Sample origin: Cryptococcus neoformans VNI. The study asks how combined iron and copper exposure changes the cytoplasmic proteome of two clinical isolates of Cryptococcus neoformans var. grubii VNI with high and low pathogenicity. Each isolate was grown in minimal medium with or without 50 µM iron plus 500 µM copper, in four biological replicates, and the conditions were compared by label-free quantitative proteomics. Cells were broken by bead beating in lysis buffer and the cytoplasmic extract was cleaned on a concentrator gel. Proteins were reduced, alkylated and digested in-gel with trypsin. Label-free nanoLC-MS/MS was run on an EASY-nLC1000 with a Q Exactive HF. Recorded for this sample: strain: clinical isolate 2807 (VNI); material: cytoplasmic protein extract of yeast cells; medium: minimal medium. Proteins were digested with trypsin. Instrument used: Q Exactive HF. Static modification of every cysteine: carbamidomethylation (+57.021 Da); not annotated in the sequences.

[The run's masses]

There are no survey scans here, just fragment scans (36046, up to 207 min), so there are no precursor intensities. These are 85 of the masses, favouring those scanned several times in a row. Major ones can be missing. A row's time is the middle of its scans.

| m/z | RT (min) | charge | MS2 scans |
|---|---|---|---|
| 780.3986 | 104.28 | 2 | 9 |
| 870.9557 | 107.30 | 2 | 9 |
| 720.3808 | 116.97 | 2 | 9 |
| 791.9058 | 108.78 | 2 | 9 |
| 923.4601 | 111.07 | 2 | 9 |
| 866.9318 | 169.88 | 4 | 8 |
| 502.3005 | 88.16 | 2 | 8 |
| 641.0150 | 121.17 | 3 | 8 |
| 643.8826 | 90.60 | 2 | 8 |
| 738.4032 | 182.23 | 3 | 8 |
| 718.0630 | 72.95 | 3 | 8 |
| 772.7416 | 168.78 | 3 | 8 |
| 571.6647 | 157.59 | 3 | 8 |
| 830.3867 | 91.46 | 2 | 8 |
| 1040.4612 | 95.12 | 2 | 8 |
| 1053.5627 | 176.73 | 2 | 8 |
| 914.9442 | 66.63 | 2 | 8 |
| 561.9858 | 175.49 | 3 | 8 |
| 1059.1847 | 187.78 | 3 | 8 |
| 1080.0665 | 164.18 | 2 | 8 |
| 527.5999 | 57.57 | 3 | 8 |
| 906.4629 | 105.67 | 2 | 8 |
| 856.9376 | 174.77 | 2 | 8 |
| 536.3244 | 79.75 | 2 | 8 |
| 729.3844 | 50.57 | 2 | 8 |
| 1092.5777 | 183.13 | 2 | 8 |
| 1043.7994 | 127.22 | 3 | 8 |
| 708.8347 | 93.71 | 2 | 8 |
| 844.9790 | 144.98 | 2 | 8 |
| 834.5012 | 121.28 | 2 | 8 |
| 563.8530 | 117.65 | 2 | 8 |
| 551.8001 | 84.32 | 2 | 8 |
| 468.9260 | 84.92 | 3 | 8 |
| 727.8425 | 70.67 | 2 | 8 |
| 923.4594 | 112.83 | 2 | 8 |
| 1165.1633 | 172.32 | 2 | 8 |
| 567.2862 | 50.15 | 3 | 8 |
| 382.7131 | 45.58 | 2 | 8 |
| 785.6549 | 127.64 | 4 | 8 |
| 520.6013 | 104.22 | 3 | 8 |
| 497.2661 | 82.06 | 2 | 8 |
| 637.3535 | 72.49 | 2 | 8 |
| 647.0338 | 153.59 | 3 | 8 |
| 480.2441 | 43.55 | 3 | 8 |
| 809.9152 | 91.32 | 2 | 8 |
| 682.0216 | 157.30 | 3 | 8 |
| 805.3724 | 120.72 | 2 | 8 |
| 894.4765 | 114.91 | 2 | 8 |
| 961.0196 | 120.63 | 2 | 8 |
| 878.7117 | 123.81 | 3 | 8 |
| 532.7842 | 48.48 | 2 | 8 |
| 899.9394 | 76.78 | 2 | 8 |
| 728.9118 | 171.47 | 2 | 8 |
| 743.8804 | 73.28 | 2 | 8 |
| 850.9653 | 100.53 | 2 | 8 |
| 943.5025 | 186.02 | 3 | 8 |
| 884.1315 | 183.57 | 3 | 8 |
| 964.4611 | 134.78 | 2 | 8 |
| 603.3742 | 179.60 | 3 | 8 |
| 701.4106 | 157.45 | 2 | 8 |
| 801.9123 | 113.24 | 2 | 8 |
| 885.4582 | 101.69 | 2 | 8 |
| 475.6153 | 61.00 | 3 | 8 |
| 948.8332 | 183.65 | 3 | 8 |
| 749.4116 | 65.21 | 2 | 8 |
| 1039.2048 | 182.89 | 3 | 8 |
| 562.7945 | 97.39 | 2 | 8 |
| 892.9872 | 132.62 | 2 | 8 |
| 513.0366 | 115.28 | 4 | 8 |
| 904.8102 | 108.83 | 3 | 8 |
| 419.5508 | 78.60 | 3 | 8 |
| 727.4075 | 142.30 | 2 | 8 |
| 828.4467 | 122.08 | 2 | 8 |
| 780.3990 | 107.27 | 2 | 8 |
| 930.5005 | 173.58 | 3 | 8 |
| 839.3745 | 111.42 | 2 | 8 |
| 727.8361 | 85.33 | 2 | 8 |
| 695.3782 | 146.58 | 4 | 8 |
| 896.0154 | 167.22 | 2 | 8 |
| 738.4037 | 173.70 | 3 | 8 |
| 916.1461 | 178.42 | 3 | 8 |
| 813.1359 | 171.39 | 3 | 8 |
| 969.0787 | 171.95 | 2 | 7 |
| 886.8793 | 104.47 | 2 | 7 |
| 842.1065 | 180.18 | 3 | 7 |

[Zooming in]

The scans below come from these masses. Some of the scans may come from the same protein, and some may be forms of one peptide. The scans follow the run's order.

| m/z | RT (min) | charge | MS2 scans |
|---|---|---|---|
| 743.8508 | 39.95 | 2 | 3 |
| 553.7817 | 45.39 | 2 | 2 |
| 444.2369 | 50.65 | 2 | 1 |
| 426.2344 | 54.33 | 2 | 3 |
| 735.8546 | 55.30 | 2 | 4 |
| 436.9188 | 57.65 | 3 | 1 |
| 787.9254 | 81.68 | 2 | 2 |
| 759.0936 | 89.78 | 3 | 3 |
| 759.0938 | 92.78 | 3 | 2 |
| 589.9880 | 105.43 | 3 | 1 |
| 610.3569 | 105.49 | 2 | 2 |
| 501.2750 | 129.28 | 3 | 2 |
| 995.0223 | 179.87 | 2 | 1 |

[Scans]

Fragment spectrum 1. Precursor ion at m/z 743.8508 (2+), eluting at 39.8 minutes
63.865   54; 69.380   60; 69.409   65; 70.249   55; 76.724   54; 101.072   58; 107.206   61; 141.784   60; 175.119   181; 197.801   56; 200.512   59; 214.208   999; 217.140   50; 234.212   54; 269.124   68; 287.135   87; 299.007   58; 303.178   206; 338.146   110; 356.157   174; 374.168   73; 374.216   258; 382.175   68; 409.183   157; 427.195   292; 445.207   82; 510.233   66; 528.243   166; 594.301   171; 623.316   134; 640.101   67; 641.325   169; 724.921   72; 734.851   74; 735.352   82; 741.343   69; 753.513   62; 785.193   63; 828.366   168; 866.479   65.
Likeliest peptide: AGTGSATLSM[Oxidation]GYAGAR
How sure: 99%
Other possibilities: -
Source protein: Malate dehydrogenase (CNAG_03225, J9VXN5)
Assignments:
427.195 → b6-H2O
374.216 → y4
303.178 → y3
175.119 → y1
356.157 → b5-H2O
594.301 → y6
641.325 → b8-H2O
828.366 → y8
528.243 → b7-H2O
287.135 → b4
445.207 → b6
735.352 → p-H2O++ M+1
734.851 → p-H2O++
374.168 → b5
741.343 → y7
269.124 → b4-H2O
101.072 → a2

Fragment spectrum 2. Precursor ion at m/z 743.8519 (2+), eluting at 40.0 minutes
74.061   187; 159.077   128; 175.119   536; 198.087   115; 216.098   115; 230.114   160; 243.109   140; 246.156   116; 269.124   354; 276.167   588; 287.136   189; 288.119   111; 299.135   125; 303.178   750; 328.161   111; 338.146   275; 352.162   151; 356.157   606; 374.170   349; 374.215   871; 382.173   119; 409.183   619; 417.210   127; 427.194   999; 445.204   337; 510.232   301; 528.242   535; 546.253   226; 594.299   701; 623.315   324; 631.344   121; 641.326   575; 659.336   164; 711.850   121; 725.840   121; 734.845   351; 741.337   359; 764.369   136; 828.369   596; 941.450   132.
Same precursor as scan 1 and at about the same time. The peaks in common include that scan's b5, b6, y1, y3, y4, y6, y7 and y8.
Likeliest peptide: AGTGSATLSM[Oxidation]GYAGAR
How sure: 99%
Other possibilities: -
Source protein: Malate dehydrogenase (CNAG_03225, J9VXN5)
Assignments:
427.194 → b6-H2O
374.215 → y4
303.178 → y3
594.299 → y6
356.157 → b5-H2O
828.369 → y8
641.326 → b8-H2O
175.119 → y1
528.242 → b7-H2O
741.337 → y7
269.124 → b4-H2O
734.845 → p-H2O++
374.170 → b5
445.204 → b6
546.253 → b7
287.136 → b4
74.061 → imm(T)
659.336 → b8
230.114 → b3
764.369 → y8-CH4SO
941.450 → y9
159.077 → GT internal
417.210 → a6
711.850 → p-CH4SO++
631.344 → a8
246.156 → y2
216.098 → GTG internal
198.087 → GTG-H2O internal

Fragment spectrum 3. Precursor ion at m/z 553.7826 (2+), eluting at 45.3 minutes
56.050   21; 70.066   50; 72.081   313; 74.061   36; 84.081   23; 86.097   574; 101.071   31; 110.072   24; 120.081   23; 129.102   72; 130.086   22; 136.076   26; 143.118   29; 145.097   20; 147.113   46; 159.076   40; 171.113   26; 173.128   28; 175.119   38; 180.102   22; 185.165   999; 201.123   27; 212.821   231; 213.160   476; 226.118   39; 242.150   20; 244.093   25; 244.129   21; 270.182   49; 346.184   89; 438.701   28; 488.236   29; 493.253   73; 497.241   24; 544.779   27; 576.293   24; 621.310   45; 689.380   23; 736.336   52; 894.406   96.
Likeliest peptide: LVGTDQFGNR
How sure: 99%
Other possibilities: -
Source protein: NADH dehydrogenase [ubiquinone] 1 alpha subcomplex subunit (CNAG_02140, J9VST1)
Assignments:
185.165 → a2
86.097 → imm(L/I)
213.160 → b2
72.081 → imm(V)
894.406 → y8
346.184 → y3
493.253 → y4
736.336 → y6
270.182 → b3
621.310 → y5
159.076 → GT internal
175.119 → y1
74.061 → imm(T)
101.071 → imm(Q)
488.236 → y9-H2O++
438.701 → y8-H2O++
544.779 → p-H2O++
244.093 → DQ internal
497.241 → y9++
120.081 → imm(F)

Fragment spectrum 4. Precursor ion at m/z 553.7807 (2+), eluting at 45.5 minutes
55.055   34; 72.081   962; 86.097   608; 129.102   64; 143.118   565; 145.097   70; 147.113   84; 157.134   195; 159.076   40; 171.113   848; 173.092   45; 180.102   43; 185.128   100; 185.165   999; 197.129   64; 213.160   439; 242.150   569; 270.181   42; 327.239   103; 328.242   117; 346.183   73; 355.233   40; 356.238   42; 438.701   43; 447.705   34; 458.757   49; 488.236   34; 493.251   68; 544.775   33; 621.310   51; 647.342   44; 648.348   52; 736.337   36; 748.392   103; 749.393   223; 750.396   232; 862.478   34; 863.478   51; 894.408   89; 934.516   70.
The same precursor as scan 3 and at about the same time. Recurring here: that scan's b2, b3, y3, y4, y5, y6 and y8.
Likeliest peptide: LVGTDQFGNR
How sure: 99%
Other possibilities: -
Source protein: NADH dehydrogenase [ubiquinone] 1 alpha subcomplex subunit (CNAG_02140, J9VST1)
Assignments:
185.165 → a2
72.081 → imm(V)
86.097 → imm(L/I)
213.160 → b2
894.408 → y8
346.183 → y3
493.251 → y4
621.310 → y5
438.701 → y8-H2O++
270.181 → b3
159.076 → GT internal
736.337 → y6
488.236 → y9-H2O++
447.705 → y8++
544.775 → p-H2O++

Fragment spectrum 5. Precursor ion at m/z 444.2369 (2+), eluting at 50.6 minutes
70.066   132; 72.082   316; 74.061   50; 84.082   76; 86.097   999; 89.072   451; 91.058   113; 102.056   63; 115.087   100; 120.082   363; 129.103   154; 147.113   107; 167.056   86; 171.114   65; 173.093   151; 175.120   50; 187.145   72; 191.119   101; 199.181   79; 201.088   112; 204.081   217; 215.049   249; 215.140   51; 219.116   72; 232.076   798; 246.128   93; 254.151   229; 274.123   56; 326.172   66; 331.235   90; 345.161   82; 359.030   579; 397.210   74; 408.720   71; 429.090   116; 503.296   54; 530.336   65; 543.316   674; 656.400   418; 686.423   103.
Likeliest peptide: ACLPDLAK
How sure: 99%
Other possibilities: -
Source protein: Malate dehydrogenase (CNAG_03225, J9VXN5)
Assignments:
86.097 → imm(L/I)
232.076 → b2
543.316 → y5
656.400 → y6
204.081 → a2
129.103 → y1-H2O
70.066 → imm(P)
147.113 → y1
246.128 → CL-CO internal
331.235 → y3
345.161 → b3
84.082 → imm(K-NH3)
397.210 → PDLA internal
408.720 → y7++
326.172 → LPD internal
274.123 → CL internal

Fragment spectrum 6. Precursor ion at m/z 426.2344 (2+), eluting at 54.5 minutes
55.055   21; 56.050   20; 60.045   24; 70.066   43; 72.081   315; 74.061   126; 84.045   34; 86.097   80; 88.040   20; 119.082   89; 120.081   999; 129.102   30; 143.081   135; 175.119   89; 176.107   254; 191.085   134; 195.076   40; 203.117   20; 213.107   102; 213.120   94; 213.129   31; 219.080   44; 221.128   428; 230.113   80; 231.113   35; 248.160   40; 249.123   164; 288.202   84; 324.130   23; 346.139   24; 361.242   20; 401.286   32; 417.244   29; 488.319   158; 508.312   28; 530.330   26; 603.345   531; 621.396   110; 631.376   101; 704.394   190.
Likeliest peptide: FTDSLIR
How sure: 98%
Other possibilities: -
Source protein: Malate dehydrogenase (CNAG_03225, J9VXN5)
Assignments:
120.081 → imm(F)
603.345 → y5
221.128 → a2
704.394 → y6
249.123 → b2
488.319 → y4
74.061 → imm(T)
175.119 → y1
288.202 → y2
86.097 → imm(L/I)
231.113 → b2-H2O
401.286 → y3
346.139 → b3-H2O
60.045 → imm(S)
88.040 → imm(D)

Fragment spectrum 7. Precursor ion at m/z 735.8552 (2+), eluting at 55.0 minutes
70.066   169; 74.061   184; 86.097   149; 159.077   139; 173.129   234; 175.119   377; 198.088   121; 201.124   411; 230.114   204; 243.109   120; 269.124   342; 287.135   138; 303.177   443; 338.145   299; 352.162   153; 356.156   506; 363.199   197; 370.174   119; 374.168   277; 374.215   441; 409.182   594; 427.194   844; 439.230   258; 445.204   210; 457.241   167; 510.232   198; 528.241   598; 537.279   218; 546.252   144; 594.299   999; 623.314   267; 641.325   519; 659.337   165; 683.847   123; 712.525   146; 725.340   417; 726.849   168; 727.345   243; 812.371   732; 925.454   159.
Relative to scan 1, the neutral mass is about 15.99 Da lighter. The peaks in common include that scan's b4, b5, b6, y1, y3, y4 and y6. Moved by the same mass: scan 1's y7 to 725.340, y8 to 812.371.
Likeliest peptide: AGTGSATLSMGYAGAR
How sure: 99%
Other possibilities: -
Source protein: Malate dehydrogenase (CNAG_03225, J9VXN5)
Assignments:
594.299 → y6
427.194 → b6-H2O
812.371 → y8
528.241 → b7-H2O
641.325 → b8-H2O
356.156 → b5-H2O
303.177 → y3
374.215 → y4
725.340 → y7
201.124 → LS internal
175.119 → y1
269.124 → b4-H2O
374.168 → b5
727.345 → p-NH3++
173.129 → LS-CO internal
537.279 → y5
445.204 → b6
230.114 → b3
74.061 → imm(T)
726.849 → p-H2O++
659.337 → b8
925.454 → y9
86.097 → imm(L/I)
546.252 → b7
159.077 → GT internal
287.135 → b4

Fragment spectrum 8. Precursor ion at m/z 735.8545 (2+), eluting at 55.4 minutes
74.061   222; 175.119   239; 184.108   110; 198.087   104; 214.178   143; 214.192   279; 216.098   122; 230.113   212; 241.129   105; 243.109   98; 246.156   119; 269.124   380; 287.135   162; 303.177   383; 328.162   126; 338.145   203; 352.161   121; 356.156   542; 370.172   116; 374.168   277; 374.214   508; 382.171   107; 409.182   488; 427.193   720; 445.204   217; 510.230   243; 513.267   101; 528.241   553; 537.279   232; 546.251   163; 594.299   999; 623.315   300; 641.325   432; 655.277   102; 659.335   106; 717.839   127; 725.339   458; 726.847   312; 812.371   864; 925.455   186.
The same precursor as scan 7 and at about the same time. The peaks in common include that scan's y1, y3, y4, y5, y6, y7, y8 and y9.
Likeliest peptide: AGTGSATLSMGYAGAR
How sure: 99%
Other possibilities: -
Source protein: Malate dehydrogenase (CNAG_03225, J9VXN5)
Assignments:
594.299 → y6
812.371 → y8
427.193 → b6-H2O
528.241 → b7-H2O
356.156 → b5-H2O
374.214 → y4
725.339 → y7
641.325 → b8-H2O
303.177 → y3
269.124 → b4-H2O
726.847 → p-H2O++
374.168 → b5
175.119 → y1
537.279 → y5
74.061 → imm(T)
445.204 → b6
230.113 → b3
925.455 → y9
546.251 → b7
287.135 → b4
216.098 → GTG internal
246.156 → y2
659.335 → b8
198.087 → GTG-H2O internal

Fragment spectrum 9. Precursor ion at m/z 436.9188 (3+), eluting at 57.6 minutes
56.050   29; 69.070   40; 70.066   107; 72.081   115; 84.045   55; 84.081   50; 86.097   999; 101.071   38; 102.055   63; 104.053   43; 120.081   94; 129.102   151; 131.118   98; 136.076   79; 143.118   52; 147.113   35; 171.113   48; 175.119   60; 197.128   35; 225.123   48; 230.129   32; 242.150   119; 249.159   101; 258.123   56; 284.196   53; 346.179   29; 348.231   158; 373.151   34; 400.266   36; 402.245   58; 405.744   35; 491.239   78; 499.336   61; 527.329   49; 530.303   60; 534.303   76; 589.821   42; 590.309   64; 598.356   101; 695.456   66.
Likeliest peptide: IQAWDPVVKPR
How sure: 99%
Other possibilities: -
Source protein: NADH dehydrogenase [ubiquinone] 1 alpha subcomplex subunit (CNAG_02140, J9VST1)
Assignments:
86.097 → imm(L/I)
348.231 → y6++
242.150 → b2
72.081 → imm(V)
70.066 → imm(P)
534.303 → y9++
695.456 → y6
499.336 → y4
175.119 → y1
258.123 → AW internal
84.045 → imm(Q-NH3)
84.081 → imm(K-NH3)
225.123 → b2-NH3
589.821 → y10-NH3++
101.071 → imm(Q)
400.266 → y3
197.128 → PV internal
405.744 → y7++
373.151 → AWD internal
230.129 → AW-CO internal

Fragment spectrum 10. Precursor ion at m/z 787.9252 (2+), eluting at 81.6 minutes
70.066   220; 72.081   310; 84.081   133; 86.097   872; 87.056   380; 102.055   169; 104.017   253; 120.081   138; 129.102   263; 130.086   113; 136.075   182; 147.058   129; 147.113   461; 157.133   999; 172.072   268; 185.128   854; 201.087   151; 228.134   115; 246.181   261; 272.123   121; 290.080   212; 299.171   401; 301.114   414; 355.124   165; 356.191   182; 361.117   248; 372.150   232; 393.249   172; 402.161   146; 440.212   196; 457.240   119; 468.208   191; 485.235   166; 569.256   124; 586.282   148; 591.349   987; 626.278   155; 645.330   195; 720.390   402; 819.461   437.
Likeliest peptide: ALNGETGIVEPTFVK
How sure: 99%
Other possibilities: -
Source protein: Malate dehydrogenase (CNAG_03225, J9VXN5)
Assignments:
157.133 → a2
591.349 → y5
86.097 → imm(L/I)
185.128 → b2
147.113 → y1
819.461 → y7
301.114 → NGE internal
720.390 → y6
299.171 → b3
87.056 → imm(N)
72.081 → imm(V)
172.072 → NG internal
129.102 → y1-H2O
246.181 → y2
70.066 → imm(P)
468.208 → b5-NH3
356.191 → b4
393.249 → y3
102.055 → imm(E)
485.235 → b5
626.278 → b7-NH3
586.282 → b6
402.161 → NGET internal
120.081 → imm(F)
84.081 → imm(K-NH3)
569.256 → b6-NH3
457.240 → a5
228.134 → LN internal
130.086 → y1-NH3

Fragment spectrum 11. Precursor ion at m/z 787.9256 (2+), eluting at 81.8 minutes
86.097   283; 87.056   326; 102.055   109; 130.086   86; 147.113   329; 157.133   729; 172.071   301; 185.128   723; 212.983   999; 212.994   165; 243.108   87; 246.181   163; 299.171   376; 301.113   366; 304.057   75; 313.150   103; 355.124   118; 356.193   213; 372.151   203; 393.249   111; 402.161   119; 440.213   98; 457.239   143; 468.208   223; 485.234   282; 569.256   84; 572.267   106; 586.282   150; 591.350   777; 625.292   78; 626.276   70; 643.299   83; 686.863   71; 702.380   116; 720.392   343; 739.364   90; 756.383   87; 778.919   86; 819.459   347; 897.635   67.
The same precursor as scan 10 and at about the same time. Recurring here: scan 10's b5, b6, y1, y2, y3, y5, y6 and y7.
Likeliest peptide: ALNGETGIVEPTFVK
How sure: 99%
Other possibilities: -
Source protein: Malate dehydrogenase (CNAG_03225, J9VXN5)
Assignments:
591.350 → y5
157.133 → a2
185.128 → b2
299.171 → b3
301.113 → NGE internal
819.459 → y7
720.392 → y6
147.113 → y1
87.056 → imm(N)
172.071 → NG internal
86.097 → imm(L/I)
485.234 → b5
468.208 → b5-NH3
356.193 → b4
246.181 → y2
586.282 → b6
457.239 → a5
402.161 → NGET internal
702.380 → y6-H2O
393.249 → y3
102.055 → imm(E)
739.364 → b8-NH3
756.383 → b8
130.086 → y1-NH3
778.919 → p-H2O++
569.256 → b6-NH3
643.299 → b7
625.292 → b7-H2O
686.863 → y13-H2O++
626.276 → b7-NH3

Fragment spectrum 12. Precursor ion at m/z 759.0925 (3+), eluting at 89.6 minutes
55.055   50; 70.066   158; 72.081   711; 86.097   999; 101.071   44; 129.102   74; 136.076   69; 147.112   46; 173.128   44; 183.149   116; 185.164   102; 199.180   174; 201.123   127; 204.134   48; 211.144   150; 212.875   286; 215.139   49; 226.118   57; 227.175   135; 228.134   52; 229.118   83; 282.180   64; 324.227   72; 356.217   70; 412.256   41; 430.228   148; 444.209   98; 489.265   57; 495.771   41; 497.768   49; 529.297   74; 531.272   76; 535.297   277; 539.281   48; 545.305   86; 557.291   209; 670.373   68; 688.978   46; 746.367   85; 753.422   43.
Likeliest peptide: VTVVGGHSGVTIVPLLSQTPEGK
How sure: 90%
Other possibilities: -
Source protein: Malate dehydrogenase (CNAG_03225, J9VXN5)
Assignments:
86.097 → imm(L/I)
72.081 → imm(V)
535.297 → y10++
199.180 → LL-CO internal
70.066 → imm(P)
211.144 → PL internal
430.228 → y4
227.175 → LL internal
201.123 → b2
183.149 → PL-CO internal
545.305 → b12-H2O++
746.367 → y7
531.272 → y5
129.102 → y1-H2O
324.227 → PLL internal
282.180 → b3-H2O
497.768 → b11++
215.139 → TI internal
204.134 → y2
147.112 → y1
101.071 → imm(Q)
173.128 → a2
753.422 → p-NH3+++

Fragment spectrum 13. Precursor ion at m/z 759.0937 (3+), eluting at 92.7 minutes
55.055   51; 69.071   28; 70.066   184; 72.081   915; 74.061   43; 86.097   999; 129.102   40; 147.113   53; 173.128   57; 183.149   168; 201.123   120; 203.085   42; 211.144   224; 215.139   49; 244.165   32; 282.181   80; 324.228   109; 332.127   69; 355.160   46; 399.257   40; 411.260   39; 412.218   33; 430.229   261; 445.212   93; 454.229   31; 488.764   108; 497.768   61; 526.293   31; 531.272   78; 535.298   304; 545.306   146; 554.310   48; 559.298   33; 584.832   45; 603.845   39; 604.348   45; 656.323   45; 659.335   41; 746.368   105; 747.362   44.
The same precursor as scan 12, but 3 min later. Shared peaks include scan 12's b2, b11++, y1, y4, y5, y7 and y10++.
Likeliest peptide: VTVVGGHSGVTIVPLLSQTPEGK
How sure: 90%
Other possibilities: -
Source protein: Malate dehydrogenase (CNAG_03225, J9VXN5)
Assignments:
86.097 → imm(L/I)
72.081 → imm(V)
535.298 → y10++
430.229 → y4
211.144 → PL internal
70.066 → imm(P)
183.149 → PL-CO internal
545.306 → b12-H2O++
201.123 → b2
324.228 → PLL internal
488.764 → b11-H2O++
746.368 → y7
282.181 → b3-H2O
531.272 → y5
497.768 → b11++
173.128 → a2
147.113 → y1
215.139 → TI internal
554.310 → b12++
604.348 → b13++ M+1
584.832 → y11++
74.061 → y1++
659.335 → y6
399.257 → b4
129.102 → y1-H2O
411.260 → TIVP internal
603.845 → b13++
412.218 → y4-H2O
526.293 → y10-H2O++

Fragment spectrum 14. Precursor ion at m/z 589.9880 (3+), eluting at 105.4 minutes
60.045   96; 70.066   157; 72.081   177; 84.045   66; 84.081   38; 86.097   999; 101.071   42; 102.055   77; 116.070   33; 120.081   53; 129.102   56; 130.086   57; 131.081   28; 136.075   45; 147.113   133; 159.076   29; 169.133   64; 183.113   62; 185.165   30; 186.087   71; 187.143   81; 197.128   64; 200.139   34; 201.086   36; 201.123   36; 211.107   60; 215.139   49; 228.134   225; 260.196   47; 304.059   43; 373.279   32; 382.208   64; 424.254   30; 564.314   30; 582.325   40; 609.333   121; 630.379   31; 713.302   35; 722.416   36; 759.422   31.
Likeliest peptide: INPVGQLSAEEQELLK
How sure: 99%
Other possibilities: -
Source protein: Malate dehydrogenase (CNAG_03225, J9VXN5)
Assignments:
86.097 → imm(L/I)
228.134 → b2
72.081 → imm(V)
70.066 → imm(P)
147.113 → y1
609.333 → b6
60.045 → imm(S)
187.143 → y3++
102.055 → imm(E)
186.087 → GQ internal
84.045 → imm(E-H2O)
382.208 → PVGQ internal
169.133 → PV-CO internal
197.128 → PV internal
183.113 → LS-H2O internal
211.107 → b2-NH3
130.086 → y1-NH3
129.102 → y1-H2O
260.196 → y2
101.071 → imm(Q)
582.325 → PVGQLS internal
84.081 → imm(K-NH3)
201.086 → AE internal
722.416 → b7
201.123 → LS internal
200.139 → a2
373.279 → y3
630.379 → y5
759.422 → y6
424.254 → b4
159.076 → SA internal
131.081 → SA-CO internal

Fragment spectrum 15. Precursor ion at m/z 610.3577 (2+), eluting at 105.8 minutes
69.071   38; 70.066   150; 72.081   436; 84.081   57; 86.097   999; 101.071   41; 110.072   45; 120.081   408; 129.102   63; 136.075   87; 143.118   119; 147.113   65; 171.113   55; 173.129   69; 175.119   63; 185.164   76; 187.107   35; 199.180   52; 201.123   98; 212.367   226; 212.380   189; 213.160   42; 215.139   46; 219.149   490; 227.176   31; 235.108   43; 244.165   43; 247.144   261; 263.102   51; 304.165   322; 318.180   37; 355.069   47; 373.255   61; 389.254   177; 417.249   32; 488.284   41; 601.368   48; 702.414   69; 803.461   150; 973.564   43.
Likeliest peptide: VFGITTLDVVR
How sure: 99%
Other possibilities: -
Source protein: Malate dehydrogenase (CNAG_03225, J9VXN5)
Assignments:
86.097 → imm(L/I)
219.149 → a2
72.081 → imm(V)
120.081 → imm(F)
304.165 → b3
247.144 → b2
389.254 → a4
803.461 → y7
143.118 → GI-CO internal
702.414 → y6
175.119 → y1
373.255 → y3
171.113 → GI internal
601.368 → y5
215.139 → IT internal
973.564 → y9
488.284 → y4
318.180 → FGI internal
417.249 → b4

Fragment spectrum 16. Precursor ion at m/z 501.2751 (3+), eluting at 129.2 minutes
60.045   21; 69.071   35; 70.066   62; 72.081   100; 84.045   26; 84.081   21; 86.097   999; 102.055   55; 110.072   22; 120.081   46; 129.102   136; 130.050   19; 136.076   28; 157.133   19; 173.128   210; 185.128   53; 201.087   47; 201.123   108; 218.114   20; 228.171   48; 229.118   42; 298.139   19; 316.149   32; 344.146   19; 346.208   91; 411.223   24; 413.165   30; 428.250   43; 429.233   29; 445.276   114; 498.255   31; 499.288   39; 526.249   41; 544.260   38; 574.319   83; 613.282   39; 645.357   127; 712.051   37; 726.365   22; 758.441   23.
Likeliest peptide: DISISTIIDTPAQK
How sure: 65%
Other possibilities: -
Source protein: Uncharacterized protein (CNAG_04788, J9VT63), if the peptide is right
Assignments:
86.097 → imm(L/I)
129.102 → y1-H2O
201.123 → a2
346.208 → y3
70.066 → imm(P)
229.118 → b2
316.149 → b3
498.255 → b5-H2O
429.233 → b4
84.045 → imm(Q-NH3)
411.223 → b4-H2O
84.081 → imm(K-NH3)
60.045 → imm(S)
298.139 → b3-H2O

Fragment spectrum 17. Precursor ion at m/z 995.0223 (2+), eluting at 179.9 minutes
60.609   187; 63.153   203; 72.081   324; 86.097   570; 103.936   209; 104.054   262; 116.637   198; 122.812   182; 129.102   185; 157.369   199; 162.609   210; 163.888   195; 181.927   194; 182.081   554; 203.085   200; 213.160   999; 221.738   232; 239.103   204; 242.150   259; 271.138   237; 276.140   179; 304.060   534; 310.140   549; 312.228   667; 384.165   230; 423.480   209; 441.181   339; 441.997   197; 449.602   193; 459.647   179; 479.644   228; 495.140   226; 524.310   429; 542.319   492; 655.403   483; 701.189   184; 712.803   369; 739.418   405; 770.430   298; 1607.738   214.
Likeliest peptide: unidentified

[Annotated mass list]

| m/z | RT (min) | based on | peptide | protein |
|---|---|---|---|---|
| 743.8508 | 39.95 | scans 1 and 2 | AGTGSATLSM[Oxidation]GYAGAR | Malate dehydrogenase (J9VXN5) |
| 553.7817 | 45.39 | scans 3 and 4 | LVGTDQFGNR | NADH dehydrogenase [ubiquinone] 1 alpha subcomplex subunit (J9VST1) |
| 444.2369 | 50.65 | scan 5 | ACLPDLAK | Malate dehydrogenase (J9VXN5) |
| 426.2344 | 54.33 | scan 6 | FTDSLIR | Malate dehydrogenase (J9VXN5) |
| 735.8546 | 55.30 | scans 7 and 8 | AGTGSATLSMGYAGAR | Malate dehydrogenase (J9VXN5) |
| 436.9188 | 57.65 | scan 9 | IQAWDPVVKPR | NADH dehydrogenase [ubiquinone] 1 alpha subcomplex subunit (J9VST1) |
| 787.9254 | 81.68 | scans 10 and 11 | ALNGETGIVEPTFVK | Malate dehydrogenase (J9VXN5) |
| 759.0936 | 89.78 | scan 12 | VTVVGGHSGVTIVPLLSQTPEGK | Malate dehydrogenase (J9VXN5) |
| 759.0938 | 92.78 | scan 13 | VTVVGGHSGVTIVPLLSQTPEGK | Malate dehydrogenase (J9VXN5) |
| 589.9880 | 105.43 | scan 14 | INPVGQLSAEEQELLK | Malate dehydrogenase (J9VXN5) |
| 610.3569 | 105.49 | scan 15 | VFGITTLDVVR | Malate dehydrogenase (J9VXN5) |
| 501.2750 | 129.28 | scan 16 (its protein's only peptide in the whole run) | DISISTIIDTPAQK (uncertain) | Uncharacterized protein (J9VT63), if the peptide is right (rests on one peptide) |
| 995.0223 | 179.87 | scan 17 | unlabelled | - |

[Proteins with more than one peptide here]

- Scans 1, 2, 5, 6, 7, 8, 10, 11, 12, 13, 14 and 15: 7 peptides of Malate dehydrogenase (CNAG_03225, J9VXN5). These scans cover residues 165-175, 193-215, 241-278 and 304-327 of its 338 residues.
- Scans 3, 4 and 9: 2 peptides of NADH dehydrogenase [ubiquinone] 1 alpha subcomplex subunit (CNAG_02140, J9VST1). These scans cover residues 34-43 and 127-137 of its 144 residues.